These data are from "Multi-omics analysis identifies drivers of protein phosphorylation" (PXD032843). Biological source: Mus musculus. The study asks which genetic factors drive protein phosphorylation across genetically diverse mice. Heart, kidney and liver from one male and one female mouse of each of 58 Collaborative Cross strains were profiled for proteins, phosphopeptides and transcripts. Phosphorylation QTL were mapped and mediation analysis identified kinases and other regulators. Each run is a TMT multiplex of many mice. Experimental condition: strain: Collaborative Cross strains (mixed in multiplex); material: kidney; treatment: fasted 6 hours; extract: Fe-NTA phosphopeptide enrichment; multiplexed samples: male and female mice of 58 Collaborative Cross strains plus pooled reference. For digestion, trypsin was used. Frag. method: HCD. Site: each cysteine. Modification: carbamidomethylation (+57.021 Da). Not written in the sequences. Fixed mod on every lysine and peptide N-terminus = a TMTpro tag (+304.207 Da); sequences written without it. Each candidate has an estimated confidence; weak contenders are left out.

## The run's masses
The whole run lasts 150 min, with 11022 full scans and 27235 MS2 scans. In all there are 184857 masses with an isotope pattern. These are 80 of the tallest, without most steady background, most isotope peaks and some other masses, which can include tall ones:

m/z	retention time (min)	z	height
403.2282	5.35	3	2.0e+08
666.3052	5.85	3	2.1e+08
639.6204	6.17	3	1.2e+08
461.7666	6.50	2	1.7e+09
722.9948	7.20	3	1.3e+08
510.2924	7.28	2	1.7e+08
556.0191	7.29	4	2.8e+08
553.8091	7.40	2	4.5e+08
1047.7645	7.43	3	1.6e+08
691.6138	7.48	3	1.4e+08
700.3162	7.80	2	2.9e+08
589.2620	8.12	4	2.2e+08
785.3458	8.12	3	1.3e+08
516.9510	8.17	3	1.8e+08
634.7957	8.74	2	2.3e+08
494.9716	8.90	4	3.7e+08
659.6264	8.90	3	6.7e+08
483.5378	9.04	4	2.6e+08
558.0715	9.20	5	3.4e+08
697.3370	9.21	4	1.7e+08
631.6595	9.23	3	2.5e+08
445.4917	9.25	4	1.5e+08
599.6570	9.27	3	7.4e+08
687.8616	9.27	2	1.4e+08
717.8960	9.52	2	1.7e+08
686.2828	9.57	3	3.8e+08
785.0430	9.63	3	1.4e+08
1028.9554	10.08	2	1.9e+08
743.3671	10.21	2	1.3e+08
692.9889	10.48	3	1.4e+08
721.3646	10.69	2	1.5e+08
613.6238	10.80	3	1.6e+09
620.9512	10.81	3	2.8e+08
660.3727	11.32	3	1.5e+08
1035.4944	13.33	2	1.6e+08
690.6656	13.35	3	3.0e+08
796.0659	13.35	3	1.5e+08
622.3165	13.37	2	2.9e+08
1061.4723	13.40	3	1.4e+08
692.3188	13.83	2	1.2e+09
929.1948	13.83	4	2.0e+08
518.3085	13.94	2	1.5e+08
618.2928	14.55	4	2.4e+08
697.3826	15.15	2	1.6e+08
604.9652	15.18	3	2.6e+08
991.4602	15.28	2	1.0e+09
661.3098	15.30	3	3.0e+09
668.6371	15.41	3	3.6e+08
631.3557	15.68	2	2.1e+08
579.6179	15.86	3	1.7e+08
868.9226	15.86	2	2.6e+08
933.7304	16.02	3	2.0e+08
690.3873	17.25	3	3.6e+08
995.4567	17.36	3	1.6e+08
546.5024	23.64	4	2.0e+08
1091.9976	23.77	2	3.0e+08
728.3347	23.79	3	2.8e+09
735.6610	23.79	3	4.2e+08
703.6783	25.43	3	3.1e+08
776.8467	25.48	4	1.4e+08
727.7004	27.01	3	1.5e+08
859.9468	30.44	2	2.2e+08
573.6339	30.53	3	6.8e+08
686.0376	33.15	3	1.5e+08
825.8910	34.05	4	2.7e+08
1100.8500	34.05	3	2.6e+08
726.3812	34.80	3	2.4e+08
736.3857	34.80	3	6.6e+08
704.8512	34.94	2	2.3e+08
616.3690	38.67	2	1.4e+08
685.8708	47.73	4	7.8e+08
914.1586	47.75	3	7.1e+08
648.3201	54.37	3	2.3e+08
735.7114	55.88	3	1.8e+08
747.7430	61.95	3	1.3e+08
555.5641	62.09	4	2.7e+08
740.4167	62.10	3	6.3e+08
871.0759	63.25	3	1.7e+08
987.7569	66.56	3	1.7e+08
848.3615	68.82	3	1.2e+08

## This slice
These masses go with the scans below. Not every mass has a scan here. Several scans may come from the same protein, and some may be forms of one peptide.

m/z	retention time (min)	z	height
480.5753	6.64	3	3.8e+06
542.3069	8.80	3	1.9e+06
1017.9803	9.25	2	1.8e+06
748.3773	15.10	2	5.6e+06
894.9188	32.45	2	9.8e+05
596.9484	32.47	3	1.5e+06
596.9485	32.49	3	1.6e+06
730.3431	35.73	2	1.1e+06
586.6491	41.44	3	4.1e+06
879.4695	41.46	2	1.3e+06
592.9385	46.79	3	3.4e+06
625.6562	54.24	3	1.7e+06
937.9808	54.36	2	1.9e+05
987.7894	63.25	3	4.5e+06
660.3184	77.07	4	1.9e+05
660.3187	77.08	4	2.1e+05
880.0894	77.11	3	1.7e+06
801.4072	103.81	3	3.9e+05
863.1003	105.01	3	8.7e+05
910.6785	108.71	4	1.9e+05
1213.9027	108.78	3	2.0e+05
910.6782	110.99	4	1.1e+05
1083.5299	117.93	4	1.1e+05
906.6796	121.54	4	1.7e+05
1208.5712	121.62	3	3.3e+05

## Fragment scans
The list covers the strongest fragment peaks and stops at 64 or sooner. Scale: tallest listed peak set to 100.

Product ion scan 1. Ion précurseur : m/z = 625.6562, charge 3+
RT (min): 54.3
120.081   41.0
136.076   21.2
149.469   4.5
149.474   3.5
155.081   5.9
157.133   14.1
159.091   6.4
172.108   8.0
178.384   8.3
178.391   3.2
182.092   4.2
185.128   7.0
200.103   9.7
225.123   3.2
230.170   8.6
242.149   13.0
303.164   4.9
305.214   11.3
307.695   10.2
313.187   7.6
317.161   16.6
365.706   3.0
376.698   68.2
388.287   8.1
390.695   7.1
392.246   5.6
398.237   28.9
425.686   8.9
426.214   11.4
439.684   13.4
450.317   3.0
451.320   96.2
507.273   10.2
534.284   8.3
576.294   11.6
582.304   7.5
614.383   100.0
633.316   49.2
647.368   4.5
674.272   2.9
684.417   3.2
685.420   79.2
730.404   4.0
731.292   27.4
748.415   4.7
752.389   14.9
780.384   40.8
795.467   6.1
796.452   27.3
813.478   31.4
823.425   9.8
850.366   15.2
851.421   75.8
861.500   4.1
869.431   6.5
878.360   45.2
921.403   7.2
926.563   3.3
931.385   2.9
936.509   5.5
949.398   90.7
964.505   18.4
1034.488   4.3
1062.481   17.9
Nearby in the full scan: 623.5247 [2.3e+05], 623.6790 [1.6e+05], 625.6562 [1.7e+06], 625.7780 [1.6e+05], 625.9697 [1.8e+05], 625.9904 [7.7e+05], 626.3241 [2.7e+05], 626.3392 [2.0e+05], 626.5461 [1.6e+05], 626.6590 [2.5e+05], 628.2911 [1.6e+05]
Ranked matches:
1. SDS(ph)GFAIQAYK | confident
Source protein: Putative monooxygenase p33MONOX (P33monox, Q9DBN4)
Fragment ions: y1 at 451.320, y2 at 614.383, y2 2+ at 307.695, y3 at 685.420, y4 at 813.478, y5 at 926.563, b1 at 392.246, b2 at 507.273, b3 at 674.272, b4 at 731.292, b5 at 878.360, b6 at 949.398, b7 at 1062.481, y4-H2O at 795.467, y4-NH3 at 796.452, b3-H3PO4 at 576.294, b4-H3PO4 at 633.316, b5-H3PO4 at 780.384, b6-H3PO4 at 851.421, b6-H2O at 931.385, b7-H3PO4 at 964.505, a5 at 850.366, a6 at 921.403, a7 at 1034.488, internal AI-CO at 157.133, internal QA-CO at 172.108, internal AI at 185.128, internal QA at 200.103, internal IQ at 242.149, internal AIQ at 313.187, immonium F at 120.081, immonium Y at 136.076, tag ion at 305.214

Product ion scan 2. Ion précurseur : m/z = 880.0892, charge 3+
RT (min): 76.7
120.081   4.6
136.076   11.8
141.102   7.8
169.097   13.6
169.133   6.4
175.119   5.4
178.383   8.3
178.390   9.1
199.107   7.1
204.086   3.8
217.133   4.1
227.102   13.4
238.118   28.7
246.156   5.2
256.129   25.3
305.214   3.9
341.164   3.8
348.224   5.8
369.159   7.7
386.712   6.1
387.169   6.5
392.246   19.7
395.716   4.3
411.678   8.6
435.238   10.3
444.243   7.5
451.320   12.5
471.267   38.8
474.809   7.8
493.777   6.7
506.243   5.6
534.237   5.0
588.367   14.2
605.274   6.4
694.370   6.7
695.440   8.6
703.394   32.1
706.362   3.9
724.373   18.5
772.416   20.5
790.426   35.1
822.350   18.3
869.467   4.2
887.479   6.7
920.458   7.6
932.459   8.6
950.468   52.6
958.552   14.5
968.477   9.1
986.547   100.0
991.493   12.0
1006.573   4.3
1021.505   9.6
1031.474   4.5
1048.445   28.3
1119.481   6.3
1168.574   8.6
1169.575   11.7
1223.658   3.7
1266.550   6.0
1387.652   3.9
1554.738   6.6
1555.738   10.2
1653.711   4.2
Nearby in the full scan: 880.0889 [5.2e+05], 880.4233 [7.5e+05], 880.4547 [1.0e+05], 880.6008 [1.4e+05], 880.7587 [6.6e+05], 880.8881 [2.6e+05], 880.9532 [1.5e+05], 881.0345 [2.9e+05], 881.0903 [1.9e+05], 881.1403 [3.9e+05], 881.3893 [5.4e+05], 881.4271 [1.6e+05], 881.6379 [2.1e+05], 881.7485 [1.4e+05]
Ranked matches:
1. SPVDSPVPASMFAPEPSS(ph)PGAAR | probable
2. SPVDSPVPASMFAPEPS(ph)SPGAAR | unlikely
Source protein: GTP-binding protein 1 (Gtpbp1, O08582)
Fragment ions, taking the likeliest candidate: y1 at 175.119, y2 at 246.156, y5 at 471.267, y8 at 822.350, y8 2+ at 411.678, y10 at 1048.445, y11 at 1119.481, y12 at 1266.550, b1 at 392.246, b3 at 588.367, b4 at 703.394, b5 at 790.426, b6 at 887.479, b7 at 986.547, y8-H3PO4 at 724.373, y10-H3PO4 at 950.468, y11-H3PO4 at 1021.505, y12-H3PO4 at 1168.574, y16-H3PO4 at 1554.738, b5-H2O at 772.416, b6-H2O at 869.467, b10-H2O at 1223.658, a7 at 958.552, internal PA-CO at 141.102, internal PA at 169.097, internal PE-CO at 199.107, internal PE at 227.102, internal PAS-H2O at 238.118, internal PAS at 256.129, internal PASM at 387.169, internal PASMF at 534.237, internal PASMFA at 605.274, immonium F at 120.081, tag ion at 305.214, y12-H3PO4 iso1 at 1169.575, y16-H3PO4 iso1 at 1555.738

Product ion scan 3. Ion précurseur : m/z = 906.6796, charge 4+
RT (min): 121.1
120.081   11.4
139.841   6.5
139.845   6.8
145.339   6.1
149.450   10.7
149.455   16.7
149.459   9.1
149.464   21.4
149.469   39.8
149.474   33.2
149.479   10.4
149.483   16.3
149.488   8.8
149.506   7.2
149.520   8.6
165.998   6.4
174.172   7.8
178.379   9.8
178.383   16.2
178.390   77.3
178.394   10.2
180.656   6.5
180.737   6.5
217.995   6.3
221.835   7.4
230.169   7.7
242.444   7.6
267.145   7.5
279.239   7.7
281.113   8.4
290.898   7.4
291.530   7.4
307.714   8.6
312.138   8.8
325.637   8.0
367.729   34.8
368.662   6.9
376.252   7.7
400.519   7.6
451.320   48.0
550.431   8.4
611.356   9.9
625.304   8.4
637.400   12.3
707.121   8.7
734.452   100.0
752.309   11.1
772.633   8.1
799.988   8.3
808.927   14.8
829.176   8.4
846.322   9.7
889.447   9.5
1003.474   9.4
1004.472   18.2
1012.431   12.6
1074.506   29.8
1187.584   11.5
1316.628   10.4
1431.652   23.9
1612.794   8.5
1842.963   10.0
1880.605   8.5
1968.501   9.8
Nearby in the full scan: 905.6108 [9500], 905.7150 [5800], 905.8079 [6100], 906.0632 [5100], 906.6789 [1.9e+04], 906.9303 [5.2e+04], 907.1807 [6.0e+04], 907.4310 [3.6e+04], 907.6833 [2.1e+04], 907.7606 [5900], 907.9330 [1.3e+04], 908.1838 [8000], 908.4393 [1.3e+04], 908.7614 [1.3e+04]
Ranked matches:
1. AFSYDDALEDPAPMT(ph)PPPSDMGSIPWK | likely
2. AFSYDDALEDPAPMTPPPSDMGS(ph)IPWK | unlikely
3. AFSYDDALEDPAPMTPPPS(ph)DMGSIPWK | unlikely
Source protein: Putative monooxygenase p33MONOX (P33monox, Q9DBN4)
Fragment ions, taking the likeliest candidate: y1 at 451.320, y2 at 637.400, y3 at 734.452, y3 2+ at 367.729, b1 at 376.252, b6 at 1003.474, b7 at 1074.506, b8 at 1187.584, b9 at 1316.628, b10 at 1431.652, y15-NH3 2+ at 1004.472, immonium F at 120.081

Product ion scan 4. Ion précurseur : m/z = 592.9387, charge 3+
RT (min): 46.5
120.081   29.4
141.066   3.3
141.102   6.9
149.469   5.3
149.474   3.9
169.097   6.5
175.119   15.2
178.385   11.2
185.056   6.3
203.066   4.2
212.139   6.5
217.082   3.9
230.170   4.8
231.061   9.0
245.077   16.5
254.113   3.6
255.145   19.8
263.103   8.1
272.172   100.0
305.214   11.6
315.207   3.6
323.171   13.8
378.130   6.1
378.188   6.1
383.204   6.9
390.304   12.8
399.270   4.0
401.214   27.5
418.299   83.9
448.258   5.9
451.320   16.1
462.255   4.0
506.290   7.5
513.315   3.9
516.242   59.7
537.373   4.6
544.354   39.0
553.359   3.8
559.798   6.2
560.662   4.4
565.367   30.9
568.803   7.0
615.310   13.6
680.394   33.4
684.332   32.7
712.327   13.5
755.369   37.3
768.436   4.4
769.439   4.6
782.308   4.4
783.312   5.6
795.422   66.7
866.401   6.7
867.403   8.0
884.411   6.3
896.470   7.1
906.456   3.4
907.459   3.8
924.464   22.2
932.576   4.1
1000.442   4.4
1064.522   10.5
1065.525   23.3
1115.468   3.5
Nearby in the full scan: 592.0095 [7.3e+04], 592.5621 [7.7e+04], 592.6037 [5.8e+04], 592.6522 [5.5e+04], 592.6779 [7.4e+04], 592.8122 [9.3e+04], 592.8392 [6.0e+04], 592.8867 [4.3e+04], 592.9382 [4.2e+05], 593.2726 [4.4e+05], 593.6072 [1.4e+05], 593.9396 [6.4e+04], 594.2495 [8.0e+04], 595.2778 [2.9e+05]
Ranked matches:
1. LFDDEAS(ph)VDEPR | confident
Source protein: InaD-like protein (Patj, Q63ZW7)
Fragment ions: y1 at 175.119, y2 at 272.172, y3 at 401.214, y4 at 516.242, y5 at 615.310, y6 at 782.308, b1 at 418.299, b2 at 565.367, b3 at 680.394, b4 at 795.422, b5 at 924.464, y2-NH3 at 255.145, y3-H2O at 383.204, y6-H3PO4 at 684.332, y7-H3PO4 at 755.369, y7-H3PO4 2+ at 378.188, y8-H3PO4 at 884.411, b5-H2O at 906.456, b7-H3PO4 at 1064.522, a1 at 390.304, a2 at 537.373, a5 at 896.470, internal DD-CO at 203.066, internal DE-CO at 217.082, internal DD at 231.061, internal DE at 245.077, internal FD at 263.103, internal FDD at 378.130, immonium F at 120.081, tag ion at 305.214, b5-H2O iso1 at 907.459

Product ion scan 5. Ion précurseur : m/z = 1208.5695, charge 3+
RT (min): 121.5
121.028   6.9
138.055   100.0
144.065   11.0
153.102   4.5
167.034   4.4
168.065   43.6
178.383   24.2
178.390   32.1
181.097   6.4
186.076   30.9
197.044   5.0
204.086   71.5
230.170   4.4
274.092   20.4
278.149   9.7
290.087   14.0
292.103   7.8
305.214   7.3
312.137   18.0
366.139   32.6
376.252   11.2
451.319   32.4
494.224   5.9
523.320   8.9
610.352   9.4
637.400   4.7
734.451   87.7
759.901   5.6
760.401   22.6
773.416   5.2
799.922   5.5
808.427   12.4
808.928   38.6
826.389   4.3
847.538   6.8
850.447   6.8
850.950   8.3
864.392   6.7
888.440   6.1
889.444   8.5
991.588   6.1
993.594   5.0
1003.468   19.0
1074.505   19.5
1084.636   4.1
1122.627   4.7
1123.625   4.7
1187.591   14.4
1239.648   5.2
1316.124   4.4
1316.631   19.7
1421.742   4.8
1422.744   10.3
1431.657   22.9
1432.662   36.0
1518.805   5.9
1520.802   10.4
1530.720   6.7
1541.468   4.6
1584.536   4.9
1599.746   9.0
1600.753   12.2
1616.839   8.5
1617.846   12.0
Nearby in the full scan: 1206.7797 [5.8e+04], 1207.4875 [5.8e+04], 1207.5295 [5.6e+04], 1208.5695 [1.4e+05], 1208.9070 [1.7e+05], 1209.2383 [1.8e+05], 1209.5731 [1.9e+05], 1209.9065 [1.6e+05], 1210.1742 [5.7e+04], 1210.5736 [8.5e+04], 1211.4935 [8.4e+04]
Ranked matches:
1. AFSYDDALEDPAPMT(ph)PPPSDMGSIPWK | confident
Source protein: Putative monooxygenase p33MONOX (P33monox, Q9DBN4)
Fragment ions: y1 at 451.319, y2 at 637.400, y3 at 734.451, y4 at 847.538, y6 at 991.588, y7 at 1122.627, y10 at 1421.742, y11 at 1518.805, y11 2+ at 759.901, y12 2+ at 808.427, b1 at 376.252, b2 at 523.320, b3 at 610.352, b4 at 773.416, b5 at 888.440, b6 at 1003.468, b7 at 1074.505, b8 at 1187.591, b9 at 1316.631, b10 at 1431.657, b12 at 1599.746, internal PPPSD at 494.224, tag ion at 305.214, y7 iso1 at 1123.625, b10 iso1 at 1432.662, b12 iso1 at 1600.753

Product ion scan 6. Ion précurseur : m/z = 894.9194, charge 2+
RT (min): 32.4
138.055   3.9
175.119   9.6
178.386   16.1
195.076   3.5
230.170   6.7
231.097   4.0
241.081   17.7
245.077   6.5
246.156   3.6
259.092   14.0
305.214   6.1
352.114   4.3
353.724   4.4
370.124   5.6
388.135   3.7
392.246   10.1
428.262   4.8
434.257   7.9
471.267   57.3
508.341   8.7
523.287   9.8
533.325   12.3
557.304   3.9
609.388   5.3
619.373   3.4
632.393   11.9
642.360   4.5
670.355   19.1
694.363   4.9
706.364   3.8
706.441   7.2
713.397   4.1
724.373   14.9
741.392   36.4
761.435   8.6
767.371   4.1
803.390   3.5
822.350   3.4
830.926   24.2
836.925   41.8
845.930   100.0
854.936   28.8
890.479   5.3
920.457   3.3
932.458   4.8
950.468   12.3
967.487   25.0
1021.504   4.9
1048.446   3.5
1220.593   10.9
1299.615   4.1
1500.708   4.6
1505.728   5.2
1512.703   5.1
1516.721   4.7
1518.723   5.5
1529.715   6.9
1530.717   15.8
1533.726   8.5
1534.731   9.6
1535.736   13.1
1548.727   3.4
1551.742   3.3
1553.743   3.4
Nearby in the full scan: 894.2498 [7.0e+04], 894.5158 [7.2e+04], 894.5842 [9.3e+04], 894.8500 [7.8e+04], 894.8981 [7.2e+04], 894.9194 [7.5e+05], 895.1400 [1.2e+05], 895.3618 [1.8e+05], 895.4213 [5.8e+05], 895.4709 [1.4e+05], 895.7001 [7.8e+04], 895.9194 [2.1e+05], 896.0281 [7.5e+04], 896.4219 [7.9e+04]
Relative to scan 2, this peptide measures about 849.42 Da lighter. Recurring here: scan 2's b1, y1, y2, y5, y8 and y10.
Ranked matches:
1. SMFAPEPSS(ph)PGAAR | probable
2. SMFAPEPS(ph)SPGAAR | unlikely
Source protein: GTP-binding protein 1 (Gtpbp1, O08582)
Fragment ions, taking the likeliest candidate: y1 at 175.119, y2 at 246.156, y5 at 471.267, y8 at 822.350, y10 at 1048.446, b1 at 392.246, b2 at 523.287, b3 at 670.355, b4 at 741.392, b6 at 967.487, y8-H3PO4 at 724.373, y10-H3PO4 at 950.468, y11-H3PO4 at 1021.504, y13-H3PO4 at 1299.615, b9-H3PO4 at 1220.593, a3 at 642.360, a4 at 713.397, precursor-H3PO4 2+ at 845.930, tag ion at 305.214

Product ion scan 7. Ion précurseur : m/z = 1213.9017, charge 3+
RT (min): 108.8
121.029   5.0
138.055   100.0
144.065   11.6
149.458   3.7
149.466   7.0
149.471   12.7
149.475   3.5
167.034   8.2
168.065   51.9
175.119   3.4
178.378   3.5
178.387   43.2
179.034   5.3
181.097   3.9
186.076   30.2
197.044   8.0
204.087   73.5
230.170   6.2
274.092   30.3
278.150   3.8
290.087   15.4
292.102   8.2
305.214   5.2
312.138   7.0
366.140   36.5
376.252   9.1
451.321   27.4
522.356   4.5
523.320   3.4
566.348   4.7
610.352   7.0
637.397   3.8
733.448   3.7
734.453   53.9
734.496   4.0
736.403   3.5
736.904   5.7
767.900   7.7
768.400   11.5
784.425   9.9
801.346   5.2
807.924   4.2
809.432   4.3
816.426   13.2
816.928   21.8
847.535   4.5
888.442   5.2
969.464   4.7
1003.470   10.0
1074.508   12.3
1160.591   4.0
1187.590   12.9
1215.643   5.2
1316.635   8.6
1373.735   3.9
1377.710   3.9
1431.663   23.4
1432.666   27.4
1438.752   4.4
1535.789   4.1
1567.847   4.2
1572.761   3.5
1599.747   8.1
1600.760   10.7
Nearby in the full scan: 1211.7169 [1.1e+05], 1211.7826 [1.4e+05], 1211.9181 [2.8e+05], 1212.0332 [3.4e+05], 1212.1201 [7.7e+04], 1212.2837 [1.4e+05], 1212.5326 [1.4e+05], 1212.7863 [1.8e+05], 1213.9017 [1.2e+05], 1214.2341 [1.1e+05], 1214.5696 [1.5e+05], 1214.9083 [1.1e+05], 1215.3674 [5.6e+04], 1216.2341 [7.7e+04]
Compared with scan 5, the neutral mass is about 16.00 Da heavier. The peaks in common include that scan's b8, b9, b10, b12, y1, y2, y3 and y4. Shifted by that mass, divided by the ion's charge: scan 5's y11 2+ to 767.900, y12 2+ to 816.426.
Ranked matches:
1. AFSYDDALEDPAPMT(ph)PPPSDM(ox)GSIPWK | probable
Source protein: Putative monooxygenase p33MONOX (P33monox, Q9DBN4)
Fragment ions: y1 at 451.321, y2 at 637.397, y3 at 734.453, y4 at 847.535, y11 2+ at 767.900, y12 2+ at 816.426, b1 at 376.252, b2 at 523.320, b3 at 610.352, b5 at 888.442, b6 at 1003.470, b7 at 1074.508, b8 at 1187.590, b9 at 1316.635, b10 at 1431.663, b12 at 1599.747, y10-CH4SO at 1373.735, y12-CH4SO at 1567.847, y12-CH4SO 2+ at 784.425, tag ion at 305.214, y11 2+ iso1 at 768.400, y12 2+ iso1 at 816.928, b10 iso1 at 1432.666, b12 iso1 at 1600.760

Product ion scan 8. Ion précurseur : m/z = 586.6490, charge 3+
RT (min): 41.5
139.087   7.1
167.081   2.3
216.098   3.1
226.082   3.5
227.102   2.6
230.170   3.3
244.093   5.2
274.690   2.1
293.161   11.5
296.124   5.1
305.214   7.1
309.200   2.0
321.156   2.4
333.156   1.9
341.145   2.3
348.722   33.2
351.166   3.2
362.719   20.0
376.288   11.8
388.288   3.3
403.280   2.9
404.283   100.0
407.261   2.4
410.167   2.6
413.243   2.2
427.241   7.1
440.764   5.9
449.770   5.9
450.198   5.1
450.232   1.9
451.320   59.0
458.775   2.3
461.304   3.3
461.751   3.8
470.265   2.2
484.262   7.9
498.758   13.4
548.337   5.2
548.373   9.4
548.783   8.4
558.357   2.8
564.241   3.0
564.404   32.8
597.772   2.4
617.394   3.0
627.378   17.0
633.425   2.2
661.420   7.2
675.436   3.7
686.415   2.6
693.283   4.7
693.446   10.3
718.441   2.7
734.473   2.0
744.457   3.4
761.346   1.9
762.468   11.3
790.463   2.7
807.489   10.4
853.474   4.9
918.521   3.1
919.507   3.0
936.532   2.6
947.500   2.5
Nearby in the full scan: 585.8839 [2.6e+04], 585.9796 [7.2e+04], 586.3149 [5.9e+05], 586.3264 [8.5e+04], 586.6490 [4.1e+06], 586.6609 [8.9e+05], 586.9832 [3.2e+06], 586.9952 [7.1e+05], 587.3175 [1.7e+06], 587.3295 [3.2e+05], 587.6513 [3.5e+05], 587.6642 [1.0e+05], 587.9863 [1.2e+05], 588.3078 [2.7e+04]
Ranked matches:
1. VPGS(ph)PENELK | confident
Source protein: InaD-like protein (Patj, Q63ZW7)
Fragment ions: y1 at 451.320, y2 at 564.404, y3 at 693.446, y4 at 807.489, y5 at 936.532, b1 at 404.283, b3 at 558.357, y3-H2O at 675.436, y4-NH3 at 790.463, y5-H2O at 918.521, y5-NH3 at 919.507, b4-H3PO4 at 627.378, b6-H3PO4 at 853.474, a1 at 376.288, internal EN-CO at 216.098, internal EN-H2O at 226.082, internal PE at 227.102, internal EN at 244.093, internal PEN at 341.145, tag ion at 305.214

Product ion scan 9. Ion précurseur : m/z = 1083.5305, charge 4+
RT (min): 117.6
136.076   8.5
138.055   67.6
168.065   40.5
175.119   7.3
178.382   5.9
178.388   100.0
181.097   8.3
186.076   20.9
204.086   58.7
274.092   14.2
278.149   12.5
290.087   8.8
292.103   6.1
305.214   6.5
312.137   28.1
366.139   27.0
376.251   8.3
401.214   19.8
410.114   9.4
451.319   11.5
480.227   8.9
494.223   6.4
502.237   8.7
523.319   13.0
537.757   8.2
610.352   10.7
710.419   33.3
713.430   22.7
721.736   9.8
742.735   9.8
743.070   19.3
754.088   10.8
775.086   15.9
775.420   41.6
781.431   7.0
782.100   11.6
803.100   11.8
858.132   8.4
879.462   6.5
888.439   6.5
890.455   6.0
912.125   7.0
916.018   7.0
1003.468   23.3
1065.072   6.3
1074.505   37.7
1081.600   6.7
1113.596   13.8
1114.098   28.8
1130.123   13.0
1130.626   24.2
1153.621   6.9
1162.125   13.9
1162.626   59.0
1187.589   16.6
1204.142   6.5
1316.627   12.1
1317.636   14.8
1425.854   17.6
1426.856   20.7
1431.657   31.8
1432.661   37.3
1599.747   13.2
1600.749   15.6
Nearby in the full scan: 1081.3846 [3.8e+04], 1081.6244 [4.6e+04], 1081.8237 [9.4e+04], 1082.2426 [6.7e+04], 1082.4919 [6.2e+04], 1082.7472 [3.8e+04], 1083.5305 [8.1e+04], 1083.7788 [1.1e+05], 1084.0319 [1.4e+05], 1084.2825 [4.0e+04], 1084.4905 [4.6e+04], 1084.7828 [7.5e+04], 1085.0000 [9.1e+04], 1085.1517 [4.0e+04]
Relative to scan 7, this peptide measures about 691.41 Da heavier. Recurring here: scan 7's b3, b5, b6, b7, b8, b9, b10 and b12. Shifted by that mass, divided by the ion's charge: scan 7's y3 to 1425.854 (y9 here), y11 2+ to 1113.596 (y17 2+ here), y12 2+ to 1162.125 (y18 2+ here).
Ranked matches:
1. AFSYDDALEDPAPMT(ph)PPPSDM(ox)GSIPWKPVIPER | confident
Source protein: Putative monooxygenase p33MONOX (P33monox, Q9DBN4)
Fragment ions: y1 at 175.119, y3 at 401.214, y6 at 710.419, y9 at 1425.854, y9 2+ at 713.430, y16 2+ at 1065.072, y17 2+ at 1113.596, y17 3+ at 742.735, y18 2+ at 1162.125, y18 3+ at 775.086, b1 at 376.251, b2 at 523.319, b3 at 610.352, b5 at 888.439, b6 at 1003.468, b7 at 1074.505, b8 at 1187.589, b9 at 1316.627, b10 at 1431.657, b12 at 1599.747, y17-CH4SO 2+ at 1081.600, y18-CH4SO 2+ at 1130.123, y18-NH3 2+ at 1153.621, internal PMT(ph) at 410.114, internal PPPSD at 494.223, immonium Y at 136.076, tag ion at 305.214, y17 3+ iso1 at 743.070, y18 3+ iso1 at 775.420, y17 2+ iso1 at 1114.098, y18-CH4SO 2+ iso1 at 1130.626, b9 iso1 at 1317.636, y9 iso1 at 1426.856, b10 iso1 at 1432.661, b12 iso1 at 1600.749

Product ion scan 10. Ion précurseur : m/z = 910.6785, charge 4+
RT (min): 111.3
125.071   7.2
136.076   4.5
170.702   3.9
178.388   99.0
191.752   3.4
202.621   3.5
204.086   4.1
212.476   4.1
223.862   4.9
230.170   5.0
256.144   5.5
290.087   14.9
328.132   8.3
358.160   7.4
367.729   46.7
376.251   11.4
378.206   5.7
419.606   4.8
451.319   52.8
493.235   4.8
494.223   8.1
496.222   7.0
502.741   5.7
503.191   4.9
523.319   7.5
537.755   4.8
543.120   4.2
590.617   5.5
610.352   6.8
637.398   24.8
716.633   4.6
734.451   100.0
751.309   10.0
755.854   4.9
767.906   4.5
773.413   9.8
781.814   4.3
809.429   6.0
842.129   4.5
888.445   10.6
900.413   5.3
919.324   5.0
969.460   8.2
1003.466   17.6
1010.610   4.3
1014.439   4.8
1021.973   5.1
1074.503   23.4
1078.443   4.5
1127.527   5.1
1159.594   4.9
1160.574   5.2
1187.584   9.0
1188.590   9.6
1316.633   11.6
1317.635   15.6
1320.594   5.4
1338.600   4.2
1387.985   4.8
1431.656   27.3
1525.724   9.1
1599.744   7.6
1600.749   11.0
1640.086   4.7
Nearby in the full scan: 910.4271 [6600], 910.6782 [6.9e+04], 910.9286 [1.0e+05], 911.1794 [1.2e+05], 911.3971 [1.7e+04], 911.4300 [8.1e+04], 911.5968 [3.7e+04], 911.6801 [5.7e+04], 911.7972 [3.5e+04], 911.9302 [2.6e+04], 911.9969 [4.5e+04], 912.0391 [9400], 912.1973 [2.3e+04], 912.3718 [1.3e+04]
Ranked matches:
1. AFSYDDALEDPAPM(ox)T(ph)PPPSDMGSIPWK | possible
2. AFSYDDALEDPAPM(ox)TPPPSDMGS(ph)IPWK | unlikely
3. AFSYDDALEDPAPMTPPPSDM(ox)GS(ph)IPWK | unlikely
4. AFSYDDALEDPAPM(ox)TPPPS(ph)DMGSIPWK | unlikely
Source protein: Putative monooxygenase p33MONOX (P33monox, Q9DBN4)
Fragment ions, taking the likeliest candidate: y1 at 451.319, y2 at 637.398, y3 at 734.451, y3 2+ at 367.729, b1 at 376.251, b2 at 523.319, b3 at 610.352, b4 at 773.413, b5 at 888.445, b6 at 1003.466, b7 at 1074.503, b8 at 1187.584, b9 at 1316.633, b10 at 1431.656, b12 at 1599.744, a8 at 1159.594, internal LED at 358.160, internal PPPSD at 494.223, immonium Y at 136.076, b8 iso1 at 1188.590, b9 iso1 at 1317.635, b12 iso1 at 1600.749

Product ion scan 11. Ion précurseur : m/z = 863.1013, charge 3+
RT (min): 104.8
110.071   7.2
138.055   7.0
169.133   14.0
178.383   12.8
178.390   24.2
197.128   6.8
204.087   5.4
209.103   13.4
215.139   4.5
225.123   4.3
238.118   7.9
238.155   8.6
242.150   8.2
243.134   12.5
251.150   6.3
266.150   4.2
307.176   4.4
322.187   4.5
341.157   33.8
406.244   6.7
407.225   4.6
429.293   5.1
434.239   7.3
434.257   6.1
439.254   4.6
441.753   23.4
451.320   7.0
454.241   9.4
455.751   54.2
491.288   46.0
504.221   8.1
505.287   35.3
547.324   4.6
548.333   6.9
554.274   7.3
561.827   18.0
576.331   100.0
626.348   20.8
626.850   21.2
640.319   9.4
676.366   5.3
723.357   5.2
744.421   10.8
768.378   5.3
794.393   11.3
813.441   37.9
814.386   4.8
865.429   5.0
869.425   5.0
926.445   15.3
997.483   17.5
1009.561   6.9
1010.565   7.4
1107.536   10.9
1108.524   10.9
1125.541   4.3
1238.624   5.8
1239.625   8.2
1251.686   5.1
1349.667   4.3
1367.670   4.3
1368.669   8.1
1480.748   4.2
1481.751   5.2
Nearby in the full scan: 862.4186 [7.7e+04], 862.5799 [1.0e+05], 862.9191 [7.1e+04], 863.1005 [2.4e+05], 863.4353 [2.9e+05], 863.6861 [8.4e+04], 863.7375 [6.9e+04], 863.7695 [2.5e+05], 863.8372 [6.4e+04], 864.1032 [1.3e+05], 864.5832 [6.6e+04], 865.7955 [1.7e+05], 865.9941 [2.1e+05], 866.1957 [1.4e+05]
Ranked matches:
1. EAAPAS(ph)PVLELQAGTQWLHAN | confident
Source protein: InaD-like protein (Patj, Q63ZW7)
Fragment ions: y3 at 341.157, y4 at 454.241, y5 at 640.319, y6 at 768.378, y7 at 869.425, y8 at 926.445, y9 at 997.483, y10 at 1125.541, y11 at 1238.624, y12 at 1367.670, y13 at 1480.748, b1 at 434.257, b3 at 576.331, b5 at 744.421, b8 at 1107.536, b10 at 1349.667, y10-NH3 at 1108.524, y10-H2O 2+ at 554.274, b6-H3PO4 at 813.441, b8-H3PO4 at 1009.561, b10-H3PO4 at 1251.686, a3 at 548.333, internal PV-CO at 169.133, internal PV at 197.128, internal HA at 209.103, internal LE-CO at 215.139, internal LE-H2O at 225.123, internal LQ at 242.150, internal LE at 243.134, internal LH at 251.150, internal LHA at 322.187, internal PVLE at 439.254, immonium H at 110.071, b8-H3PO4 iso1 at 1010.565, y11 iso1 at 1239.625, y13 iso1 at 1481.751

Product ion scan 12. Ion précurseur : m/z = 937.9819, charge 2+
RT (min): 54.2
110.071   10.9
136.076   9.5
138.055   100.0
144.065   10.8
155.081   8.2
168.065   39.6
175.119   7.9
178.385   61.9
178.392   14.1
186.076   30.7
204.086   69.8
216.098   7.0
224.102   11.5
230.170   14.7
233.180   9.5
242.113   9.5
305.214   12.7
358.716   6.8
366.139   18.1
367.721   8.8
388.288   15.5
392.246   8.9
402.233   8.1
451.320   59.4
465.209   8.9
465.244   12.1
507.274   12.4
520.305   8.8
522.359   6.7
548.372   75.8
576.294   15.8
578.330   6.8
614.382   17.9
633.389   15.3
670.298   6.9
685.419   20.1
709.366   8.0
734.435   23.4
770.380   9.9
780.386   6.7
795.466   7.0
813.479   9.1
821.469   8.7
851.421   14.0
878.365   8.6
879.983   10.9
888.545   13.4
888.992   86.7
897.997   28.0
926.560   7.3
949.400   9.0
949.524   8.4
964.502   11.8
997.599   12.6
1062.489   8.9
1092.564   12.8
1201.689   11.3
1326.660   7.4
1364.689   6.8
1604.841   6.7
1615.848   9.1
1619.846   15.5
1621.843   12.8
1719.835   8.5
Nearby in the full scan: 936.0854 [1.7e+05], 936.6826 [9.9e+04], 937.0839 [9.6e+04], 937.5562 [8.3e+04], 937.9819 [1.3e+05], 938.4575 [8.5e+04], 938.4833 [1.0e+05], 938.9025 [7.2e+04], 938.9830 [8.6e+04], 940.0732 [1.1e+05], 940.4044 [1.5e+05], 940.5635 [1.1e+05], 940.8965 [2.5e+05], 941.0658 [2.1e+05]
Same neutral mass as scan 1, at another charge and at about the same time. Recurring here: scan 1's b5, b6, b7, y1, y2, y3, y4 and y5.
Ranked matches:
1. SDS(ph)GFAIQAYK | confident
Source protein: Putative monooxygenase p33MONOX (P33monox, Q9DBN4)
Fragment ions: y1 at 451.320, y2 at 614.382, y3 at 685.419, y4 at 813.479, y5 at 926.560, y6 at 997.599, y8 at 1201.689, b1 at 392.246, b2 at 507.274, b5 at 878.365, b6 at 949.400, b7 at 1062.489, y4-H2O at 795.466, b3-H3PO4 at 576.294, b5-H3PO4 at 780.386, b6-H3PO4 at 851.421, b7-H3PO4 at 964.502, b8-H3PO4 at 1092.564, b10-H3PO4 at 1326.660, precursor-H3PO4 2+ at 888.992, immonium Y at 136.076, tag ion at 305.214

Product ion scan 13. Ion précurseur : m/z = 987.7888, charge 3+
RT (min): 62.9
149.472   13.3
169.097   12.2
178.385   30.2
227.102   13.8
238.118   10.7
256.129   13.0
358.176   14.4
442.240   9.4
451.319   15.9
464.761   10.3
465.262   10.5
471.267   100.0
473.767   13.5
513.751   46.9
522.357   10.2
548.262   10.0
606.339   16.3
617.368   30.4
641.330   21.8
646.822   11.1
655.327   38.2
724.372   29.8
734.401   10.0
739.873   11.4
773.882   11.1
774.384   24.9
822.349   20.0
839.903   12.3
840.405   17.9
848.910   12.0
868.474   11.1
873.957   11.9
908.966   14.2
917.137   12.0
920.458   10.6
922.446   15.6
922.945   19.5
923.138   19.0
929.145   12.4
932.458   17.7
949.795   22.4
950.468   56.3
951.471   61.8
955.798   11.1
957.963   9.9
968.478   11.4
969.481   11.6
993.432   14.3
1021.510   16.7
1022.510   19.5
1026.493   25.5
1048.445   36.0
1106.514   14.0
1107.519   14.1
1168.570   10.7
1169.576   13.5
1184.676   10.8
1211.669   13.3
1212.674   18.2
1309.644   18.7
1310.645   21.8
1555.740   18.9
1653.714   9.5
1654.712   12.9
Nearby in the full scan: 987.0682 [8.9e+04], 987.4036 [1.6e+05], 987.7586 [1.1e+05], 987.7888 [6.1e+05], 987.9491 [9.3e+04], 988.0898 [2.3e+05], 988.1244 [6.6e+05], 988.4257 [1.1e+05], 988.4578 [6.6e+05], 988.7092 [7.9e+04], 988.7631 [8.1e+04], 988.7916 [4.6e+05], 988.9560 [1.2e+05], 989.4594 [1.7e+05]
Against scan 2, this peptide measures about 323.10 Da heavier. The peaks in common include scan 2's y5, y8 and y10. Shifted by that mass: that scan's b4 to 1026.493 (b6 here), b7 to 1309.644 (b9 here).
Ranked matches:
1. SRS(ph)PVDSPVPASMFAPEPSS(ph)PGAAR | likely
2. S(ph)RSPVDSPVPASMFAPEPSS(ph)PGAAR | unlikely
3. SRS(ph)PVDSPVPASMFAPEPS(ph)SPGAAR | unlikely
Source protein: GTP-binding protein 1 (Gtpbp1, O08582)
Fragment ions, taking the likeliest candidate: y5 at 471.267, y8 at 822.349, y10 at 1048.445, b3 2+ at 358.176, b6 at 1026.493, b6 2+ at 513.751, b9 at 1309.644, b9 2+ at 655.327, y8-H3PO4 at 724.372, y10-H3PO4 at 950.468, y11-H3PO4 at 1021.510, y12-H3PO4 at 1168.570, b3-H3PO4 at 617.368, b6-H3PO4 2+ at 464.761, b7-H2O 2+ at 548.262, b9-H3PO4 at 1211.669, b9-H3PO4 2+ at 606.339, b12-H2O 2+ at 773.882, internal PA at 169.097, internal PE at 227.102, internal PAS-H2O at 238.118, internal PAS at 256.129, b6-H3PO4 2+ iso1 at 465.262, y10-H3PO4 iso1 at 951.471, y11-H3PO4 iso1 at 1022.510, y12-H3PO4 iso1 at 1169.576, b9-H3PO4 iso1 at 1212.674, b9 iso1 at 1310.645

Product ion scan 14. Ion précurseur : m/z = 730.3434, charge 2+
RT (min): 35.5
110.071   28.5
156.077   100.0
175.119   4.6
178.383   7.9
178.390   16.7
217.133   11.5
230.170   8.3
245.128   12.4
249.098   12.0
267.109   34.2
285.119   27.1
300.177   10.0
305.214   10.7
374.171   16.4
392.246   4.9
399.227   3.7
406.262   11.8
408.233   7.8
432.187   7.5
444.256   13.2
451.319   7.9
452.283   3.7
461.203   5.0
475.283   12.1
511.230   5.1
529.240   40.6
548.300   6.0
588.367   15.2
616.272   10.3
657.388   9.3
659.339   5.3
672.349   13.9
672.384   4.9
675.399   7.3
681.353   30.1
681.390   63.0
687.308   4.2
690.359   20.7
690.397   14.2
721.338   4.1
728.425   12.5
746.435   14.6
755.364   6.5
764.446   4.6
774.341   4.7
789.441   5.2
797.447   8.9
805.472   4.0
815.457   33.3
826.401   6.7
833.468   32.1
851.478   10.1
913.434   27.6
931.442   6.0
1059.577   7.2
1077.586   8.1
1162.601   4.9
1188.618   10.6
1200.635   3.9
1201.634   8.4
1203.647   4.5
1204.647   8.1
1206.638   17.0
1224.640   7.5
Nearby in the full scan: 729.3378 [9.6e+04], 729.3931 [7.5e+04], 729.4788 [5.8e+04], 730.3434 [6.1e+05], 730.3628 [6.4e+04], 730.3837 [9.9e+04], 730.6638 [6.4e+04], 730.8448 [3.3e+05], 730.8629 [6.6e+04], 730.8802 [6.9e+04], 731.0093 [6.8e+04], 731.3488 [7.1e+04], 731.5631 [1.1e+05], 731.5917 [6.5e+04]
Ranked matches:
1. TS(ph)LSASPFEH | confident
Source protein: InaD-like protein (Patj, Q63ZW7)
Fragment ions: y1 at 156.077, y2 at 285.119, y3 at 432.187, y4 at 529.240, y5 at 616.272, y6 at 687.308, y7 at 774.341, b1 at 406.262, b6 at 931.442, y2-H2O at 267.109, y4-H2O at 511.230, b2-H3PO4 at 475.283, b3-H3PO4 at 588.367, b4-H3PO4 at 675.399, b4-H2O at 755.364, b5-H3PO4 at 746.435, b5-H2O at 826.401, b6-H3PO4 at 833.468, b6-H2O at 913.434, b8-H3PO4 at 1077.586, b9-H3PO4 at 1206.638, precursor-H3PO4 2+ at 681.353, precursor-H2O 2+ at 721.338, internal PF-CO at 217.133, internal PF at 245.128, internal PFE at 374.171, internal SPFE at 461.203, immonium H at 110.071, tag ion at 305.214

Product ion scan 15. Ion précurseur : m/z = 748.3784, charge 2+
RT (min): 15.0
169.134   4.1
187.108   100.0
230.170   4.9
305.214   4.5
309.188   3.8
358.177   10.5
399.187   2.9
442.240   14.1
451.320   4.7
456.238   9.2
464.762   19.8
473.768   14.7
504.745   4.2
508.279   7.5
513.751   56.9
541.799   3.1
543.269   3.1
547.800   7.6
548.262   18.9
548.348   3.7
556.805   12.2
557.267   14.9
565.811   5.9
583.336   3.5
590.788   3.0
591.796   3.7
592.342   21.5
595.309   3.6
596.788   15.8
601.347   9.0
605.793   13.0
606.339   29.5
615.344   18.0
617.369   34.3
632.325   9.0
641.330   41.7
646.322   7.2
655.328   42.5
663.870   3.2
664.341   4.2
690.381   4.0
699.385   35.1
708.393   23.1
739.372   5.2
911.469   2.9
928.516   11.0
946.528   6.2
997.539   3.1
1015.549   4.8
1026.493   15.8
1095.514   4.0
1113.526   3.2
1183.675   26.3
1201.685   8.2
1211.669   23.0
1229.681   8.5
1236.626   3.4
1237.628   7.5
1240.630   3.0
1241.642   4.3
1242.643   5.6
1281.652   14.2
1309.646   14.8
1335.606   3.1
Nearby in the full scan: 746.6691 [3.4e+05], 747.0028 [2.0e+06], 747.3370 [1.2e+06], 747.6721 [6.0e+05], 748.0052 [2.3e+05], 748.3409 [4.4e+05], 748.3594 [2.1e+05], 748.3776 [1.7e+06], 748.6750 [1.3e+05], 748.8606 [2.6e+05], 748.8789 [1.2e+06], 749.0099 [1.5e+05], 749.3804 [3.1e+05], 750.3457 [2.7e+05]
Ranked matches:
1. SRS(ph)PVDSPVPA | probable
Source protein: GTP-binding protein 1 (Gtpbp1, O08582)
Fragment ions: y2 at 187.108, b2 at 548.348, b5 at 911.469, b5 2+ at 456.238, b6 at 1026.493, b6 2+ at 513.751, b7 at 1113.526, b7 2+ at 557.267, b8 2+ at 605.793, b9 at 1309.646, b9 2+ at 655.328, b3-H3PO4 at 617.369, b6-H3PO4 at 928.516, b6-H3PO4 2+ at 464.762, b6-H2O 2+ at 504.745, b7-H3PO4 at 1015.549, b7-H2O at 1095.514, b7-H3PO4 2+ at 508.279, b7-H2O 2+ at 548.262, b8-H3PO4 2+ at 556.805, b8-H2O 2+ at 596.788, b9-H3PO4 at 1211.669, b9-H3PO4 2+ at 606.339, b9-H2O 2+ at 646.322, a9 at 1281.652, precursor-H3PO4 2+ at 699.385, precursor-H2O 2+ at 739.372, internal PVDS at 399.187, internal PVDSPV at 595.309, tag ion at 305.214

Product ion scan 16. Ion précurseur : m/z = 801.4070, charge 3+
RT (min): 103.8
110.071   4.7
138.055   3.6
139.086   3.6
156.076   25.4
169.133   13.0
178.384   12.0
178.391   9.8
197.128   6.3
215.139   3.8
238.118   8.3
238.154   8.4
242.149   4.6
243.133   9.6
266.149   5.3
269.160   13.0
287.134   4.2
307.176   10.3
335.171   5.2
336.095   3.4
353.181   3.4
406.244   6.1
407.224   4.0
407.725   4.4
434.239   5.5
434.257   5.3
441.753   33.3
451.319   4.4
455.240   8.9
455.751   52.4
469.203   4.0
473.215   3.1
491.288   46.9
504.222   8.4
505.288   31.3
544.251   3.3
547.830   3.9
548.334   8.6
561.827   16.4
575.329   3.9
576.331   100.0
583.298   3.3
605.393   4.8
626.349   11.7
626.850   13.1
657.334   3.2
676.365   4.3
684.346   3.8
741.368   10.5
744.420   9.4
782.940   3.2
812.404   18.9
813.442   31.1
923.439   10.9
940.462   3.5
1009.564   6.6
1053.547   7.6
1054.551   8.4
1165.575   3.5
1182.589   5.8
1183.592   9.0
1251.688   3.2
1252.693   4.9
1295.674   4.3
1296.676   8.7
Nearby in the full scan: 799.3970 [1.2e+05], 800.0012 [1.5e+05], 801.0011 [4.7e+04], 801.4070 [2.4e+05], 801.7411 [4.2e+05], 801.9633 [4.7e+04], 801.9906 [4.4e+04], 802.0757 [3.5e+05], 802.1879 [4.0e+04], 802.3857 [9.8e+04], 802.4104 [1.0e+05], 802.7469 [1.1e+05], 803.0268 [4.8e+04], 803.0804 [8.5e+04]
Against scan 11, the neutral mass is about 185.08 Da lighter. Shared peaks include scan 11's b1, b3 and b5. Shifted by that mass: scan 11's y3 to 156.076 (y1 here), y4 to 269.160 (y2 here), y5 to 455.240 (y3 here), y6 to 583.298 (y4 here), y7 to 684.346 (y5 here).
Ranked matches:
1. EAAPAS(ph)PVLELQAGTQWLH | confident
Source protein: InaD-like protein (Patj, Q63ZW7)
Fragment ions: y1 at 156.076, y2 at 269.160, y3 at 455.240, y4 at 583.298, y5 at 684.346, y6 at 741.368, y7 at 812.404, y8 at 940.462, y9 at 1053.547, y10 at 1182.589, y11 at 1295.674, b1 at 434.257, b3 at 576.331, b5 at 744.420, y8-NH3 at 923.439, b6-H3PO4 at 813.442, b8-H3PO4 at 1009.564, b10-H3PO4 at 1251.688, a3 at 548.334, internal PV-CO at 169.133, internal PV at 197.128, internal LE-CO at 215.139, internal LQ at 242.149, internal LE at 243.133, internal GTQ at 287.134, internal PAS(ph) at 336.095, internal GTQW at 473.215, immonium H at 110.071, y9 iso1 at 1054.551

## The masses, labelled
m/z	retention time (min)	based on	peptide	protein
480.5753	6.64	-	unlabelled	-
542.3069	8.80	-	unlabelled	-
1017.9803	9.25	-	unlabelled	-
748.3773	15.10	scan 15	SRS(ph)PVDSPVPA	Gtpbp1
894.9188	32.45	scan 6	SMFAPEPSS(ph)PGAAR (site uncertain)	Gtpbp1
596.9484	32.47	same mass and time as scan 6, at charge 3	SMFAPEPSS(ph)PGAAR (site uncertain)	Gtpbp1
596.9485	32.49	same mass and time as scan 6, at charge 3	SMFAPEPSS(ph)PGAAR (site uncertain)	Gtpbp1
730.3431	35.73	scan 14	TS(ph)LSASPFEH	Patj
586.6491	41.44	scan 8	VPGS(ph)PENELK	Patj
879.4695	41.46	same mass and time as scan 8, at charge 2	VPGS(ph)PENELK	Patj
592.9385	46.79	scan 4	LFDDEAS(ph)VDEPR	Patj
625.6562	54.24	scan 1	SDS(ph)GFAIQAYK	P33monox
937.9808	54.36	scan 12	SDS(ph)GFAIQAYK	P33monox
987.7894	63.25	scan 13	SRS(ph)PVDSPVPASMFAPEPSS(ph)PGAAR (site uncertain)	Gtpbp1
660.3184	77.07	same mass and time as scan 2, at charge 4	SPVDSPVPASMFAPEPSS(ph)PGAAR (site uncertain)	Gtpbp1
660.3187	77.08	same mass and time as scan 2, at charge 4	SPVDSPVPASMFAPEPSS(ph)PGAAR (site uncertain)	Gtpbp1
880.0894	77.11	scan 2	SPVDSPVPASMFAPEPSS(ph)PGAAR (site uncertain)	Gtpbp1
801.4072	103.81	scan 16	EAAPAS(ph)PVLELQAGTQWLH	Patj
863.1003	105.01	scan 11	EAAPAS(ph)PVLELQAGTQWLHAN	Patj
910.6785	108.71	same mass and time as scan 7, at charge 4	AFSYDDALEDPAPMT(ph)PPPSDM(ox)GSIPWK	P33monox
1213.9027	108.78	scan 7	AFSYDDALEDPAPMT(ph)PPPSDM(ox)GSIPWK	P33monox
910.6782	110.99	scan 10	AFSYDDALEDPAPM(ox)T(ph)PPPSDMGSIPWK (site uncertain)	P33monox
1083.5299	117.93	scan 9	AFSYDDALEDPAPMT(ph)PPPSDM(ox)GSIPWKPVIPER	P33monox
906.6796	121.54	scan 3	AFSYDDALEDPAPMT(ph)PPPSDMGSIPWK (site uncertain)	P33monox
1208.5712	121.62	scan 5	AFSYDDALEDPAPMT(ph)PPPSDMGSIPWK	P33monox

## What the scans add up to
- Scans 1, 3, 5, 7, 9, 10 and 12: 3 peptides of Putative monooxygenase p33MONOX (P33monox, Q9DBN4). These scans cover residues 30-62 and 233-243 of its 303 residues.
- Scans 2, 6, 13 and 15: 4 peptides of GTP-binding protein 1 (Gtpbp1, O08582). These scans cover residues 6-30 of its 668 residues.
- Scans 4, 8, 11, 14 and 16: 5 peptides of InaD-like protein (Patj, Q63ZW7). These scans cover residues 454-463, 521-530, 641-652 and 897-917 of its 1834 residues.